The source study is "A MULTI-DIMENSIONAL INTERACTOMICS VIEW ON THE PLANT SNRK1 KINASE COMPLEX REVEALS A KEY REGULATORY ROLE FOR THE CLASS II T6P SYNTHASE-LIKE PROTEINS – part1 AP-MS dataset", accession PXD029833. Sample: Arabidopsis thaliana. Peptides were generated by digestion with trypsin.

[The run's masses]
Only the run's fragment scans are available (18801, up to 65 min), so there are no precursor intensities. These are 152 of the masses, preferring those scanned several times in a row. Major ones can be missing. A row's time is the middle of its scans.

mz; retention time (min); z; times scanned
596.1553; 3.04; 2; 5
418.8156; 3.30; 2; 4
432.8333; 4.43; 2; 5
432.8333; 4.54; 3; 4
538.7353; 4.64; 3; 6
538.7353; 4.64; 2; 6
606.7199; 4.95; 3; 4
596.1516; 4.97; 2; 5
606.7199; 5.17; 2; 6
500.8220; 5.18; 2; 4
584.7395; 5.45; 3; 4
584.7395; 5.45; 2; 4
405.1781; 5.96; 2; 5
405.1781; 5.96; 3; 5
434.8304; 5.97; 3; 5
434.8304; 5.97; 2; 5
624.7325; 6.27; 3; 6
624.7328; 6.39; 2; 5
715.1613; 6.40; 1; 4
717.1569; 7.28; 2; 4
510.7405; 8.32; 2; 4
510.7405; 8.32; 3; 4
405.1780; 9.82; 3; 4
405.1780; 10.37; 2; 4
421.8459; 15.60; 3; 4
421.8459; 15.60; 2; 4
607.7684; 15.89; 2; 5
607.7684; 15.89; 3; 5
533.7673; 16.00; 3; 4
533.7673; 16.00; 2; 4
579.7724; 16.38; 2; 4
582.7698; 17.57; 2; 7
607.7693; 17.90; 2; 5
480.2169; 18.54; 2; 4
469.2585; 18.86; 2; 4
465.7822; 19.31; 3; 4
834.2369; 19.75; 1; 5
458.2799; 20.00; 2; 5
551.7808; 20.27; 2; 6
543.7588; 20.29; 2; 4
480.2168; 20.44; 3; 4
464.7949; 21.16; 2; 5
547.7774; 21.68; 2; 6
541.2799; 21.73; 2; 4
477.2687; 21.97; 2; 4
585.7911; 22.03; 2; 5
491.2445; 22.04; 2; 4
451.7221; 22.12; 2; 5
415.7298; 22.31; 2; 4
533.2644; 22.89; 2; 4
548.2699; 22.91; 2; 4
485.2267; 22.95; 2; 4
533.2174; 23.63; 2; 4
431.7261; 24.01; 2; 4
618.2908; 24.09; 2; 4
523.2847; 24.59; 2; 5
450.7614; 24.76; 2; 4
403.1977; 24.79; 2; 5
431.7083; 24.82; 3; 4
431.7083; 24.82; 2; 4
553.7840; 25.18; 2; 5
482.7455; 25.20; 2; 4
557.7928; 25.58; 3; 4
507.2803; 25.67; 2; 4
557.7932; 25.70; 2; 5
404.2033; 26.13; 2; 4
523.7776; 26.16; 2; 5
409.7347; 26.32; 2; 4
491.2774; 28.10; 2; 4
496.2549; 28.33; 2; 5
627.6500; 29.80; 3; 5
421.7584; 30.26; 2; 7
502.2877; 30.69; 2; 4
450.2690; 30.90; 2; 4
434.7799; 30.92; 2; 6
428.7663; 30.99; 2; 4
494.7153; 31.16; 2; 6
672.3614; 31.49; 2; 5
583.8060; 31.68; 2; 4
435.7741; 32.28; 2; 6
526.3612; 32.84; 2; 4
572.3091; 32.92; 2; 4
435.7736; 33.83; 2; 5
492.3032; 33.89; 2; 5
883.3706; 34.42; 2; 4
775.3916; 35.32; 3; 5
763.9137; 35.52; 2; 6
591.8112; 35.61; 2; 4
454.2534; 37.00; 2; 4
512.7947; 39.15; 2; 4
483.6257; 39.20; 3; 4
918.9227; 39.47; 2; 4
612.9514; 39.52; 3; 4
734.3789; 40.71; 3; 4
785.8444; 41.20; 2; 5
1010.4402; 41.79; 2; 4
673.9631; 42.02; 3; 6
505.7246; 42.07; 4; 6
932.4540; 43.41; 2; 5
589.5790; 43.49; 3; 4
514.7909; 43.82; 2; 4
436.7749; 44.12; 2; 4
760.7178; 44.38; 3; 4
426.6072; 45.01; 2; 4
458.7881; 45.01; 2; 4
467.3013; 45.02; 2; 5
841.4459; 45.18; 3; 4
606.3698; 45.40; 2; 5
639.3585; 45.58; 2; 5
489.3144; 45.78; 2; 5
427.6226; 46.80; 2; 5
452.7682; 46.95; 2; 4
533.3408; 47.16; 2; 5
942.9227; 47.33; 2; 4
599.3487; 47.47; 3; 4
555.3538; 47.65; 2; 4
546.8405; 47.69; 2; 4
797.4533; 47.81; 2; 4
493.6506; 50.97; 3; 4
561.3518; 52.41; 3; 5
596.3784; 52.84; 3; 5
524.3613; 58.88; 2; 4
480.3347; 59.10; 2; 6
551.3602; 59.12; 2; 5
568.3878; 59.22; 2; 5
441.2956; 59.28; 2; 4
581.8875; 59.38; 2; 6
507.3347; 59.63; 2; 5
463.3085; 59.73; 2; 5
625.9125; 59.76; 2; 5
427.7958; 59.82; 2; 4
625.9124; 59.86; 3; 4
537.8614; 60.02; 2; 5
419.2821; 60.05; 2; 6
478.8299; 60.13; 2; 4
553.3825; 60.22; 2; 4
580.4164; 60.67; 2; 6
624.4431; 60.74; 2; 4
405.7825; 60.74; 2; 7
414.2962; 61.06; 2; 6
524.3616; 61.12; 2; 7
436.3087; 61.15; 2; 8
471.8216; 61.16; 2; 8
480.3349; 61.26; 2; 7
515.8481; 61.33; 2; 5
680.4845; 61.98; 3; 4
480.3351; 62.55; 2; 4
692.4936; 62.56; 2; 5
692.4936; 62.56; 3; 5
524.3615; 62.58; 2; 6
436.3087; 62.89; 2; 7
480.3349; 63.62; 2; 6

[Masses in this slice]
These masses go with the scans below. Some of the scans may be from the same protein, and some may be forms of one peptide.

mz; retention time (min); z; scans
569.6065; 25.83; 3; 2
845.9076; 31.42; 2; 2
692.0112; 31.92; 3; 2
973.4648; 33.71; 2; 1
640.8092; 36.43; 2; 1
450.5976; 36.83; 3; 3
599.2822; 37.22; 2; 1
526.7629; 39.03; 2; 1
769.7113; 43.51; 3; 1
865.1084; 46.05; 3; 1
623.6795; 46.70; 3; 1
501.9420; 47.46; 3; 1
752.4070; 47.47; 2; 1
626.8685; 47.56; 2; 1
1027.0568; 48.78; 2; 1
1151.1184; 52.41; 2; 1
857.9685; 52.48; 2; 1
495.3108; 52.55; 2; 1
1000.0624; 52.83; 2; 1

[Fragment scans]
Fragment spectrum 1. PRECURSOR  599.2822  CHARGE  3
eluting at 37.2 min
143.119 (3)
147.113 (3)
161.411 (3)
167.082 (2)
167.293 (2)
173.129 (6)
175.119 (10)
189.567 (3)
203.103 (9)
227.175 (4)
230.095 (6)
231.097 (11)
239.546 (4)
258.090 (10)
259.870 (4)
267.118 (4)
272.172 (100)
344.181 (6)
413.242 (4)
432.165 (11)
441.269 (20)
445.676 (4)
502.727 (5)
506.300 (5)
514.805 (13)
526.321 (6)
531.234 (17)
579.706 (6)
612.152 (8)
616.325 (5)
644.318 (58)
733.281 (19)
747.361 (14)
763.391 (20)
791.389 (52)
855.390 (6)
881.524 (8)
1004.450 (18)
Peak labels:
175.119 → y1
272.172 → y2
747.361 → y7
1004.450 → y9
502.727 → y9++
432.165 → b3
531.234 → b4
644.318 → b5
791.389 → b6
616.325 → a5
763.391 → a6
230.095 → internal-PC[+57.0215]-CO
258.090 → internal-PC[+57.0215]
Sequence: RC[+57.0215]DVLFPC[+57.0215]SSSVDPR as its M+1 isotope
Est. probability: 99%
Other contenders: none

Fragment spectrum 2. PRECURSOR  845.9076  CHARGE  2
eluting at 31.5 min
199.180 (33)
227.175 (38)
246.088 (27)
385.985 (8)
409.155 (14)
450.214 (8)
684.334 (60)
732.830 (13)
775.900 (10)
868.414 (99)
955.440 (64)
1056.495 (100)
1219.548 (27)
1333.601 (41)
Peak labels:
450.214 → y4
684.334 → y6
868.414 → y8
955.440 → y9
1056.495 → y10
1219.548 → y11
1333.601 → y12
732.830 → y13++
227.175 → b2
199.180 → a2
246.088 → internal-MN
409.155 → internal-MNY
Sequence: ILMNYTSPSPHDSTK
Est. probability: 99%
Other contenders: none

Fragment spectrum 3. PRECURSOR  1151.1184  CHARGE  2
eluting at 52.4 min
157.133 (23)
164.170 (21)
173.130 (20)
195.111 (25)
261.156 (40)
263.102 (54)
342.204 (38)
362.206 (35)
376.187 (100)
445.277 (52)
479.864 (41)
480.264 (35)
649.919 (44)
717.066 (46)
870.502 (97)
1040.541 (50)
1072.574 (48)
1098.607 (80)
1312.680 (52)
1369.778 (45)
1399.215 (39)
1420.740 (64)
Peak labels:
261.156 → y2
445.277 → y4
870.502 → y9
1098.607 → y11
1369.778 → y14
263.102 → b2
376.187 → b3
342.204 → internal-LLD
Sequence: DFLLDLQSGTLDLGPAVTALNK
Est. probability: 90%
Other contenders: none

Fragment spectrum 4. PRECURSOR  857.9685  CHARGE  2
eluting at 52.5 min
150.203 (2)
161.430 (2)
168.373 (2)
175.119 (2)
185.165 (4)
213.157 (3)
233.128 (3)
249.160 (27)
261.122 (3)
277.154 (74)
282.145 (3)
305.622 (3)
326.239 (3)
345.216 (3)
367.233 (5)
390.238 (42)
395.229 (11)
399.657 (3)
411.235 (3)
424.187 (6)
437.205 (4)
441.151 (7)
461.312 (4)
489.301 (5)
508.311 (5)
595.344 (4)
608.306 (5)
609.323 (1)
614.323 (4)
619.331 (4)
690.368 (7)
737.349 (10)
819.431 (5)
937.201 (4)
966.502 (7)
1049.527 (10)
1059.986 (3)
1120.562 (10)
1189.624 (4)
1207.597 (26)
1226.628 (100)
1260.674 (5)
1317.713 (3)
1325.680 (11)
Peak labels:
619.331 → y5
690.368 → y6
966.502 → y8
1226.628 → y10
1325.680 → y11
277.154 → b2
390.238 → b3
489.301 → b4
249.160 → a2
461.312 → a4
185.165 → internal-LV-CO
213.157 → internal-LV
233.128 → internal-PY-CO
261.122 → internal-PY
424.187 → internal-PYY
608.306 → internal-PYYLA
737.349 → internal-PYYLAE
Sequence: YLLVPYYLAELTEK
Est. probability: 90%
Other contenders: none

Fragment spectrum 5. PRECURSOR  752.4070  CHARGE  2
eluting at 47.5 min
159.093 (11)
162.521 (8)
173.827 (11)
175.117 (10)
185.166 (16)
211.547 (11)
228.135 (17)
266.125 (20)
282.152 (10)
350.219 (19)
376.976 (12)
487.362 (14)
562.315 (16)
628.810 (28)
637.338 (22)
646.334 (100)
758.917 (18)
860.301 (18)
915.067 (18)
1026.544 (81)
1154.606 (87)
Peak labels:
175.117 → y1
637.338 → y4
1026.544 → y7
1154.606 → y8
646.334 → y9++
350.219 → b3
185.166 → a2
266.125 → internal-HQ
159.093 → immonium W
Sequence: VIHQFLELWYR
Est. probability: 98%
Other contenders: none

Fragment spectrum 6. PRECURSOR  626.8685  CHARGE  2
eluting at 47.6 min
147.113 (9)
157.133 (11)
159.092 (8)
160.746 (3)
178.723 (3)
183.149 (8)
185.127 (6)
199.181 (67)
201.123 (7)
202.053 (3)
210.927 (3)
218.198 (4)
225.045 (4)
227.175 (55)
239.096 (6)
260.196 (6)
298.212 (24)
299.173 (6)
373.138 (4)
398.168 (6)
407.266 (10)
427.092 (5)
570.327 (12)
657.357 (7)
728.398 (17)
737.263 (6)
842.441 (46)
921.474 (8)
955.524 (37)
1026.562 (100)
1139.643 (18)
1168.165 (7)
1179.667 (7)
Peak labels:
147.113 → y1
260.196 → y2
407.266 → y3
570.327 → y4
657.357 → y5
728.398 → y6
842.441 → y7
955.524 → y8
1026.562 → y9
1139.643 → y10
227.175 → b2
298.212 → b3
199.181 → a2
157.133 → internal-LA-CO
185.127 → internal-LA
299.173 → internal-ALN
398.168 → internal-SYF
Sequence: ILALNASYFLK
Est. probability: 99%
Other contenders: none

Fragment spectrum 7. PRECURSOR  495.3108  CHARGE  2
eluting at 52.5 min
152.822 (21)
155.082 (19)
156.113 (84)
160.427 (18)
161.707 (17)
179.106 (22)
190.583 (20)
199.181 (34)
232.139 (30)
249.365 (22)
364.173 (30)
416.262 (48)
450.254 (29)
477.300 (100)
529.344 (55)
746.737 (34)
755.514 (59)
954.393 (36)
Peak labels:
416.262 → y4
529.344 → y5
755.514 → y7
Sequence: FSIILGIAR
Est. probability: 90%
Other contenders: none

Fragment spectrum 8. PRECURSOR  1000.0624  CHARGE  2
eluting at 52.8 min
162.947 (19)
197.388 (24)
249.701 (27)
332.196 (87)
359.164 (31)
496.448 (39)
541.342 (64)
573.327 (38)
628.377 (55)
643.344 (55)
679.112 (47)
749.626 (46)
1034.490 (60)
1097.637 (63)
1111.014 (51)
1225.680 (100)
Peak labels:
541.342 → y5
628.377 → y6
1097.637 → y11
1225.680 → y13
332.196 → b3
643.344 → b6-H2O
Sequence: ALFISELGALADGISPGVIR
Est. probability: 90%
Other contenders: none

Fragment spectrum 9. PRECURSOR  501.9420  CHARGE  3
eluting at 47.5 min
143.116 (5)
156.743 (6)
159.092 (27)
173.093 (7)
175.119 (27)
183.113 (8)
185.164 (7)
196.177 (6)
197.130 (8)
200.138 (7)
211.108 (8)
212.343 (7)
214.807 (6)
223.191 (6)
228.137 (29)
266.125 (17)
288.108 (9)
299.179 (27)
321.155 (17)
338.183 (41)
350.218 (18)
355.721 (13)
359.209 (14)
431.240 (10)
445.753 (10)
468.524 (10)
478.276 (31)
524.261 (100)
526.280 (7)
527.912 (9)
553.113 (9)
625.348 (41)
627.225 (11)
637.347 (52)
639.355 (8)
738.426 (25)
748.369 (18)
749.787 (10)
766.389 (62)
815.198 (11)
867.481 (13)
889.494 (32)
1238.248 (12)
Same neutral mass as scan 5, in a different charge state and at about the same time. Recurring here: scan 5's b3, y1 and y4.
Peak labels:
175.119 → y1
338.183 → y2
524.261 → y3
637.347 → y4
766.389 → y5
350.218 → b3
478.276 → b4
625.348 → b5
738.426 → b6
867.481 → b7
321.155 → y2-NH3
748.369 → y5-H2O
431.240 → y6-H2O++
185.164 → a2
266.125 → internal-HQ
526.280 → internal-IHQF
159.092 → immonium W
Sequence: VIHQFLELWYR
Est. probability: 99%
Other contenders: none

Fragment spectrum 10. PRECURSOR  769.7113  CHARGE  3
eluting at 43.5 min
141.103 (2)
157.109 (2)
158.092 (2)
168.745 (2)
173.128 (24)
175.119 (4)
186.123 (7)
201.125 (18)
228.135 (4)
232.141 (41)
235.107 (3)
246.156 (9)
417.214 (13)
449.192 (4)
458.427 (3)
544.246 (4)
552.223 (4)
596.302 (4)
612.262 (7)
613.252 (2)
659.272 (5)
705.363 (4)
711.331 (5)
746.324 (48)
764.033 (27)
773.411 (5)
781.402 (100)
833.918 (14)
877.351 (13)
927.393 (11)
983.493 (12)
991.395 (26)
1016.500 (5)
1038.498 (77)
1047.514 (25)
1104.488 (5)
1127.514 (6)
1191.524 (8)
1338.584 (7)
Peak labels:
175.119 → y1
232.141 → y2
773.411 → y7
1016.500 → y9
781.402 → y13++
746.324 → b6
1038.498 → b17++
157.109 → y1-H2O
158.092 → y1-NH3
764.033 → precursor-NH3+++
Sequence: RNQMTDLRFENELAEIDGR
Est. probability: 90%
Other contenders: none

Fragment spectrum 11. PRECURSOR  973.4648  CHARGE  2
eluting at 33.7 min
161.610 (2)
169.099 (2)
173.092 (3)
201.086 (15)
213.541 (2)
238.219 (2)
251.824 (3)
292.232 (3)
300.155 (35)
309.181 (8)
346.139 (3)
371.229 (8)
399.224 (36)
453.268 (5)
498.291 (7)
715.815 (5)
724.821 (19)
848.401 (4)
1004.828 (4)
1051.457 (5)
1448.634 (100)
Peak labels:
848.401 → y8
1448.634 → y14
724.821 → y14++
201.086 → b2
300.155 → b3
399.224 → b4
498.291 → b5
715.815 → y14-H2O++
173.092 → a2
371.229 → a4
Sequence: AEVVVPATESDGDDSVVEK
Est. probability: 90%
Other contenders: none

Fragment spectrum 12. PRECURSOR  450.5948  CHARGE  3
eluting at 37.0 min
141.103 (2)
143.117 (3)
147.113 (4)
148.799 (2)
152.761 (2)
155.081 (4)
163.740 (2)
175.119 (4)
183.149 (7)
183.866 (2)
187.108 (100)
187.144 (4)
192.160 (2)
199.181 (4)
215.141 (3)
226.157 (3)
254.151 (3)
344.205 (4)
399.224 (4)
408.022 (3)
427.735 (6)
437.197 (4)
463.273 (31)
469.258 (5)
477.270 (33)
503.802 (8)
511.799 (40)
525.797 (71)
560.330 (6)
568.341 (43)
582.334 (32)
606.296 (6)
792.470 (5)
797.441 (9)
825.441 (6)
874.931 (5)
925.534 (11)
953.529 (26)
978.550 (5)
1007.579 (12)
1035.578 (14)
Peak labels:
187.108 → y2
797.441 → b7
399.224 → b7++
427.735 → b8++
953.529 → b9
477.270 → b9++
525.797 → b10++
582.334 → b11++
344.205 → a3
925.534 → a9
155.081 → internal-PG
254.151 → internal-PGV
Sequence: KGWTARPGVPIPA
Est. probability: 70%
Other contenders: none

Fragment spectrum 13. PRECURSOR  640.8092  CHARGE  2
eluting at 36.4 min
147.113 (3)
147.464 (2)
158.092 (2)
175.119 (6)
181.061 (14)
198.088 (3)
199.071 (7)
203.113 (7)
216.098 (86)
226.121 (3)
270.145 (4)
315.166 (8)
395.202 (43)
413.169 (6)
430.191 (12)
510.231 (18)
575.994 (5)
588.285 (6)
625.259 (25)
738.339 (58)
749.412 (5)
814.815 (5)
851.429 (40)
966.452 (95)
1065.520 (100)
Peak labels:
175.119 → y1
395.202 → y3
510.231 → y4
625.259 → y5
738.339 → y6
851.429 → y7
966.452 → y8
1065.520 → y9
216.098 → b2
315.166 → b3
430.191 → b4
158.092 → y1-NH3
588.285 → y10-H2O++
198.088 → b2-H2O
199.071 → b2-NH3
413.169 → b4-NH3
Sequence: SQVDILDDGYR
Est. probability: 99%
Other contenders: none

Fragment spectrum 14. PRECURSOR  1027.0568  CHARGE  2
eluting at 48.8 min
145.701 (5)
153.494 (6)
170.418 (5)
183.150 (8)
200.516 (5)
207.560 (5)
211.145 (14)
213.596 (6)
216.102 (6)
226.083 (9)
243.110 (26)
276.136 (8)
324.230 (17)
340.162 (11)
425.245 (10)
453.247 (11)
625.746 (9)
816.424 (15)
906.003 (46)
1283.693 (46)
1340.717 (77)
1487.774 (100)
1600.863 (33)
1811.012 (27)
Peak labels:
816.424 → y8
1283.693 → y13
1340.717 → y14
1487.774 → y15
1600.863 → y16
1811.012 → y18
906.003 → y18++
243.110 → b2
340.162 → b3
453.247 → b4
226.083 → b2-NH3
183.150 → internal-PL-CO
211.145 → internal-PL
324.230 → internal-PLI
Sequence: NQPLIFGPASIVGGPLSTER
Est. probability: 90%
Other contenders: none

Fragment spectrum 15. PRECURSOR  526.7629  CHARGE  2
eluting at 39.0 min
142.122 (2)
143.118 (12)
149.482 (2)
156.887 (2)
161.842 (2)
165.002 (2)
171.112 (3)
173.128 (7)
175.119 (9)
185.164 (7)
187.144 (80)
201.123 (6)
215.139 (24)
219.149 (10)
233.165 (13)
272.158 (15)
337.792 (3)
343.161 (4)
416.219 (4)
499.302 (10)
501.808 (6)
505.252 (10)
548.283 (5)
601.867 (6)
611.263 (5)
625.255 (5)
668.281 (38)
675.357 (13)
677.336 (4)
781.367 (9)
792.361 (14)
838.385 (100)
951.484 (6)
Peak labels: no assignments
Sequence: no confident match

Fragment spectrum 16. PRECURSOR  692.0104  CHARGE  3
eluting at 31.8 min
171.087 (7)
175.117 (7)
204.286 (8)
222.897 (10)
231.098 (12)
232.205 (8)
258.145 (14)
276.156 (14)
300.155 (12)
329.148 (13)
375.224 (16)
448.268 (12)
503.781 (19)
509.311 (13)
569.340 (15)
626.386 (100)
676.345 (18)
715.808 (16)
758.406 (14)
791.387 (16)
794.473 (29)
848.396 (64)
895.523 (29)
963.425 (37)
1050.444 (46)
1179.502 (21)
Peak labels:
276.156 → y2
375.224 → y3
676.345 → y6
791.387 → y7
848.396 → y8
963.425 → y9
1050.444 → y10
1179.502 → y11
626.386 → b6
794.473 → b8
895.523 → b9
448.268 → b9++
258.145 → y2-H2O
715.808 → y14-H2O++
509.311 → b5-H2O
503.781 → b10-H2O++
231.098 → internal-TE
300.155 → internal-AEV
Sequence: KAEVVVPATESDGDDSVVEK
Est. probability: 99%
Other contenders: none

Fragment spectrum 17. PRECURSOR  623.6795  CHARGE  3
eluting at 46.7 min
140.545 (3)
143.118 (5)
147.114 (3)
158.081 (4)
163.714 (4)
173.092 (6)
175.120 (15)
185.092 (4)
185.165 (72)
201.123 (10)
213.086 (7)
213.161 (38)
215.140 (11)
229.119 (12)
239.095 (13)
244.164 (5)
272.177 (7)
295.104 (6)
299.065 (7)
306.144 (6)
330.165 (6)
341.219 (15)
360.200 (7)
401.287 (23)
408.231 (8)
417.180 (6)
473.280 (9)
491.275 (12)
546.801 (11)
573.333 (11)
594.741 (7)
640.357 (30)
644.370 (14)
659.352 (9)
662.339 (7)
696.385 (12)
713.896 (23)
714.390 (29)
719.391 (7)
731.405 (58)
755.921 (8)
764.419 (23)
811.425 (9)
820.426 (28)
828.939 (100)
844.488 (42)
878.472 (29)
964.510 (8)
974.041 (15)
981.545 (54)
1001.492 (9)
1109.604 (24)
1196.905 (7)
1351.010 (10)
Peak labels:
175.120 → y1
401.287 → y3
573.333 → y5
644.370 → y6
731.405 → y7
844.488 → y8
981.545 → y9
491.275 → y9++
1109.604 → y10
640.357 → y12++
713.896 → y13++
764.419 → y14++
828.939 → y15++
878.472 → y16++
213.161 → b2
714.390 → y7-NH3
964.510 → y9-NH3
546.801 → y10-NH3++
820.426 → y15-NH3++
185.165 → a2
201.123 → internal-LS
229.119 → internal-VE
306.144 → internal-TFG
330.165 → internal-VET
Sequence: IVETFGLQHLSAGDLLR
Est. probability: 99%
Other contenders: none

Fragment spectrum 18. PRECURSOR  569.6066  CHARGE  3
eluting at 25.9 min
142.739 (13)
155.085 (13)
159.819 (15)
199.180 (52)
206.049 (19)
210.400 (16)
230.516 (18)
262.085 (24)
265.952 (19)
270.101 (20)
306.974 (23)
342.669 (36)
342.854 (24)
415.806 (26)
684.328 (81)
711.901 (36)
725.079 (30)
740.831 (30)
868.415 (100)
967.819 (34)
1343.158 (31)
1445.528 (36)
Against scan 2, this peptide measures about 16.00 Da heavier. The peaks in common include that scan's y6 and y8. Shifted by that mass, divided by the ion's charge: scan 2's y13++ to 740.831.
Peak labels:
684.328 → y6
342.669 → y6++
868.415 → y8
740.831 → y13++
199.180 → a2
262.085 → internal-M[+15.9949]N
Sequence: ILM[+15.9949]NYTSPSPHDSTK
Est. probability: 60%
Other contenders: none

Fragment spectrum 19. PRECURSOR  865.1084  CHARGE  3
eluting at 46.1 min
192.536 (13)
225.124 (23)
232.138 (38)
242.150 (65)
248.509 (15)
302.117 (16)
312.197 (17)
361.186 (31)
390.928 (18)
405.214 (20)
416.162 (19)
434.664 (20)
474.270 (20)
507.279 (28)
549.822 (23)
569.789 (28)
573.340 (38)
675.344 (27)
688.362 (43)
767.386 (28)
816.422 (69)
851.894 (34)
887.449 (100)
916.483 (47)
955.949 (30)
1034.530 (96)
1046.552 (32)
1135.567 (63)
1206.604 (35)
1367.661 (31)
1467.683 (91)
Peak labels:
232.138 → y2
361.186 → y3
474.270 → y4
573.340 → y5
688.362 → y6
816.422 → y7
887.449 → y8
1034.530 → y9
1135.567 → y10
1206.604 → y11
1467.683 → y13
242.150 → b2
405.214 → b3
916.483 → b8
507.279 → b9++
225.124 → b2-NH3
Sequence: IQYSKPAQPITC[+57.0215]ATFAQDVLEGR
Est. probability: 99%
Other contenders: none

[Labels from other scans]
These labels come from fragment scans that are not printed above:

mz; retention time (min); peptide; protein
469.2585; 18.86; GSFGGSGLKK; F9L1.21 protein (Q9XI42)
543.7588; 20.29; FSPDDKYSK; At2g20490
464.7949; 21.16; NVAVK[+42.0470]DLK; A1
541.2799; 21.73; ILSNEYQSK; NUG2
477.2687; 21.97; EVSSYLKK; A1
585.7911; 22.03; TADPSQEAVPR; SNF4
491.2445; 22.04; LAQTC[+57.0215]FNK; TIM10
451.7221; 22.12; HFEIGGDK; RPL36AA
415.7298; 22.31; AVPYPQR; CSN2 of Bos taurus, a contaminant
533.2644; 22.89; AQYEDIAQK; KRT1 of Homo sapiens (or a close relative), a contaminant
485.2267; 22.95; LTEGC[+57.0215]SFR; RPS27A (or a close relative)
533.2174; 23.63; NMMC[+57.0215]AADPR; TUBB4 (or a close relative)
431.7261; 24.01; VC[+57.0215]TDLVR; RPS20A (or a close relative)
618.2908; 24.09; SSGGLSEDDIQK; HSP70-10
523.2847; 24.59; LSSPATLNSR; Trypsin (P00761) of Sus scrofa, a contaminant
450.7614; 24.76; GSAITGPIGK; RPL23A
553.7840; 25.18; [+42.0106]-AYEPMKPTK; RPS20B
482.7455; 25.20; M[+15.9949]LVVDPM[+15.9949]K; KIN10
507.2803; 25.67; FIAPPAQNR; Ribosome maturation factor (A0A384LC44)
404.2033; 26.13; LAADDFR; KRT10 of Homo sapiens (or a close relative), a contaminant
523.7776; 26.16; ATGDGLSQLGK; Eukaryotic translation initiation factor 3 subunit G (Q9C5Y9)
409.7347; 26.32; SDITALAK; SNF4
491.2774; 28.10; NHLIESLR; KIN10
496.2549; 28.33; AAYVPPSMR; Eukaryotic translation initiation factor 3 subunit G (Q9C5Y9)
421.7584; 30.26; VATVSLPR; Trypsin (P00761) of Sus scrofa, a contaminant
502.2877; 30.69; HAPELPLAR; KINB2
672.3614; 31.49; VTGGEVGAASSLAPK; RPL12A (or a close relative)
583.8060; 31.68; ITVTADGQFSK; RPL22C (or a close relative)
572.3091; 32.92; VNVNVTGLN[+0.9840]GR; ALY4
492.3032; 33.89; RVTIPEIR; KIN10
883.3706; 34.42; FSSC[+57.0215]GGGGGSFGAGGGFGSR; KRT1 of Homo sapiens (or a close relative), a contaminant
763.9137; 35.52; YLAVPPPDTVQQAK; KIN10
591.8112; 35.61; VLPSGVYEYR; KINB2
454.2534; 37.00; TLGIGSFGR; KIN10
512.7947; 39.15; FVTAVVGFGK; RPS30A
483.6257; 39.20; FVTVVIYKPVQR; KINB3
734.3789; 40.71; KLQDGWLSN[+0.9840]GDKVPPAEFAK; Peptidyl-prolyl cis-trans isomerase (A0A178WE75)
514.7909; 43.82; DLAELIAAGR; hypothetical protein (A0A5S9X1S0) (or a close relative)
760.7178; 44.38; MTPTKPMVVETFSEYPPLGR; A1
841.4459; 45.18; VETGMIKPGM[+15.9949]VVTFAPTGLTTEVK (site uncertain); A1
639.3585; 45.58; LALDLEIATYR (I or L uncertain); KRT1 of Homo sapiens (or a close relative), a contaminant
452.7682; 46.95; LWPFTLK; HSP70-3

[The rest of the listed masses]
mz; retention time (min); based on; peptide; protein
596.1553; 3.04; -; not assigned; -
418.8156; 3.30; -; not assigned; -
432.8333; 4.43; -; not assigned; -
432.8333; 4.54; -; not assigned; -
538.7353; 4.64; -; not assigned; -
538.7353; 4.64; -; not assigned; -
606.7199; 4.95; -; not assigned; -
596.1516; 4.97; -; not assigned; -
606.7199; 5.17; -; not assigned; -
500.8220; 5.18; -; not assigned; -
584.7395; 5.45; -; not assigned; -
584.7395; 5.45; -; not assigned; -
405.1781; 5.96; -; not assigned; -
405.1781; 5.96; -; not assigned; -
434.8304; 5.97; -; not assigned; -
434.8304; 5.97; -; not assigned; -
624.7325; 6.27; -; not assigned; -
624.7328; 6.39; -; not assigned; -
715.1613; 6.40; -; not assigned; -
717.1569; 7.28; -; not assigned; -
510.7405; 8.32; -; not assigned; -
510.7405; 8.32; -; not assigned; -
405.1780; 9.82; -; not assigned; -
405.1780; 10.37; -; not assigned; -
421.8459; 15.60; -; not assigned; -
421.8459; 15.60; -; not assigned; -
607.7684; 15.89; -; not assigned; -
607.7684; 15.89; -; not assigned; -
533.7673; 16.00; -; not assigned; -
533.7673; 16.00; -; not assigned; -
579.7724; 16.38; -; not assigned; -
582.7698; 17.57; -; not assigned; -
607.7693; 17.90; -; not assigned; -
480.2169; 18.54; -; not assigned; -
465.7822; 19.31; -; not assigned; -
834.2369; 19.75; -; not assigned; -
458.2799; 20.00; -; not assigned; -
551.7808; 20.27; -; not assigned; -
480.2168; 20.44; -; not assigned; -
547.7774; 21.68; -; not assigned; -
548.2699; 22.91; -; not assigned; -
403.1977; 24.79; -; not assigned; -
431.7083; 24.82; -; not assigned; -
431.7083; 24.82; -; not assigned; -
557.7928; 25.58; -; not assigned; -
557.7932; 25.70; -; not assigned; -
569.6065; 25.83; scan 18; ILM[+15.9949]NYTSPSPHDSTK (uncertain); Uncharacterized protein (A0A178VWY9), if the peptide is right
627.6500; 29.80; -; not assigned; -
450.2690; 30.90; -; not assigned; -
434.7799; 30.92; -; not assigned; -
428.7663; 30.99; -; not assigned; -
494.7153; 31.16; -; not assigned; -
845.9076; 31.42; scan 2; ILMNYTSPSPHDSTK; Uncharacterized protein (A0A178VWY9)
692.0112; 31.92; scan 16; KAEVVVPATESDGDDSVVEK; Uncharacterized protein (A0A178VWY9)
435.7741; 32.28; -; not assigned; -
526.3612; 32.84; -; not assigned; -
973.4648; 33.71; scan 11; AEVVVPATESDGDDSVVEK; Uncharacterized protein (A0A178VWY9)
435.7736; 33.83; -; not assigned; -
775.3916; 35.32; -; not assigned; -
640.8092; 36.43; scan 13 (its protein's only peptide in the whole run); SQVDILDDGYR; WRKY45 (or a close relative) (rests on one peptide)
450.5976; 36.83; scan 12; KGWTARPGVPIPA (uncertain); Uncharacterized protein (A0A178VWY9), if the peptide is right
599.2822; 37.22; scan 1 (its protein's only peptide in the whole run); RC[+57.0215]DVLFPC[+57.0215]SSSVDPR as its M+1 isotope; WRKY45 (rests on one peptide)
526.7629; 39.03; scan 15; not assigned; -
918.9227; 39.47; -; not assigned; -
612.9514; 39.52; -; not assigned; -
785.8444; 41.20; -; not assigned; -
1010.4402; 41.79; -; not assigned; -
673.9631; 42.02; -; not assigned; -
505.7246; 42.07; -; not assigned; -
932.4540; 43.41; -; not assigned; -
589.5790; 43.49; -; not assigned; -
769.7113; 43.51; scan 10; RNQMTDLRFENELAEIDGR; Uncharacterized protein (A0A178VWY9)
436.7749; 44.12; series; likely a PEG-type polymer or detergent, in a series 44.026 Da apart in neutral mass; -
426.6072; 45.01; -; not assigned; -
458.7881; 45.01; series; likely a PEG-type polymer or detergent, in a series 44.026 Da apart in neutral mass; -
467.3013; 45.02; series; likely a PEG-type polymer or detergent, in a series 44.026 Da apart in neutral mass; -
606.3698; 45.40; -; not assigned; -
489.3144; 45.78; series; likely a PEG-type polymer or detergent, in a series 44.026 Da apart in neutral mass; -
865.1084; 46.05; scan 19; IQYSKPAQPITC[+57.0215]ATFAQDVLEGR; TAP46
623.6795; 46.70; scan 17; IVETFGLQHLSAGDLLR; UMK2
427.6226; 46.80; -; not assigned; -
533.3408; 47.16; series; likely a PEG-type polymer or detergent, in a series 44.026 Da apart in neutral mass; -
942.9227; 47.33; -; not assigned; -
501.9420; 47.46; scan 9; VIHQFLELWYR; TAF9
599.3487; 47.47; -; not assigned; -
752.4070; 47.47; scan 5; VIHQFLELWYR; TAF9
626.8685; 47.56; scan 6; ILALNASYFLK; FIB2
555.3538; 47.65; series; likely a PEG-type polymer or detergent, in a series 44.026 Da apart in neutral mass; -
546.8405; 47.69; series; likely a PEG-type polymer or detergent, in a series 44.026 Da apart in neutral mass; -
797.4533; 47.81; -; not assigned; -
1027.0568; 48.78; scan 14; NQPLIFGPASIVGGPLSTER; TAP46
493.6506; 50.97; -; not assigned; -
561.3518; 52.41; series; likely a PEG-type polymer or detergent, in a series 44.026 Da apart in neutral mass; -
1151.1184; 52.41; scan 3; DFLLDLQSGTLDLGPAVTALNK; SE
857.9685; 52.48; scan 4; YLLVPYYLAELTEK; TAP46
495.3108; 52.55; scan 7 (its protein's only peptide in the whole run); FSIILGIAR; PXC2 (rests on one peptide)
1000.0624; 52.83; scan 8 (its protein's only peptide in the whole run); ALFISELGALADGISPGVIR; Uncharacterized protein At3g15351 (Q84WR6) (rests on one peptide)
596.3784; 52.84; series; likely a PEG-type polymer or detergent, in a series 44.026 Da apart in neutral mass; -
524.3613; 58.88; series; likely a PEG-type polymer or detergent, in a series 44.026 Da apart in neutral mass; -
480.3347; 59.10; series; likely a PEG-type polymer or detergent, in a series 44.026 Da apart in neutral mass; -
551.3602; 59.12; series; likely a PEG-type polymer or detergent, in a series 44.026 Da apart in neutral mass; -
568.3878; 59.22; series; likely a PEG-type polymer or detergent, in a series 44.026 Da apart in neutral mass; -
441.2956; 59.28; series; likely a PEG-type polymer or detergent, in a series 44.026 Da apart in neutral mass; -
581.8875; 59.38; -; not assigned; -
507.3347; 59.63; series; likely a PEG-type polymer or detergent, in a series 44.026 Da apart in neutral mass; -
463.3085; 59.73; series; likely a PEG-type polymer or detergent, in a series 44.026 Da apart in neutral mass; -
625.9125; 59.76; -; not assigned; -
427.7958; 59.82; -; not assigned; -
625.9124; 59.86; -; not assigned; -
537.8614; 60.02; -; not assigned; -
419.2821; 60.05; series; likely a PEG-type polymer or detergent, in a series 44.026 Da apart in neutral mass; -
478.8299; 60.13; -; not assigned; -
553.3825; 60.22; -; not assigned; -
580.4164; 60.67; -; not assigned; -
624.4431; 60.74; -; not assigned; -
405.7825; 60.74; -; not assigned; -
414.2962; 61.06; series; likely a PEG-type polymer or detergent, in a series 44.026 Da apart in neutral mass; -
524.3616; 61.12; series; likely a PEG-type polymer or detergent, in a series 44.026 Da apart in neutral mass; -
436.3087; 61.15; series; likely a PEG-type polymer or detergent, in a series 44.026 Da apart in neutral mass; -
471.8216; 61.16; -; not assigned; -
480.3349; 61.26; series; likely a PEG-type polymer or detergent, in a series 44.026 Da apart in neutral mass; -
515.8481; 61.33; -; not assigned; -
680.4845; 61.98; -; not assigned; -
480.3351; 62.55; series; likely a PEG-type polymer or detergent, in a series 44.026 Da apart in neutral mass; -
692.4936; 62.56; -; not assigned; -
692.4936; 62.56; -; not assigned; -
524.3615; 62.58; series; likely a PEG-type polymer or detergent, in a series 44.026 Da apart in neutral mass; -
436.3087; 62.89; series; likely a PEG-type polymer or detergent, in a series 44.026 Da apart in neutral mass; -
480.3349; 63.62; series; likely a PEG-type polymer or detergent, in a series 44.026 Da apart in neutral mass; -

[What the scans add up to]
- Scans 1 and 13: 2 peptides of Probable WRKY transcription factor 45 (WRKY45, Q9S763). These scans cover residues 5-19 and 59-69 of its 147 residues. 1 of the peptides could also come from a close relative.
- Scans 2, 10, 11 and 16: 4 peptides of Uncharacterized protein (At2g45520, A0A178VWY9). These scans cover residues 41-55, 66-85 and 92-110 of its 205 residues. Scans 12 and 18 may belong here too.
- Scans 4, 14 and 19: 3 peptides of PP2A regulatory subunit TAP46 (TAP46, Q8LDQ4). These scans cover residues 71-84, 256-278 and 289-308 of its 405 residues.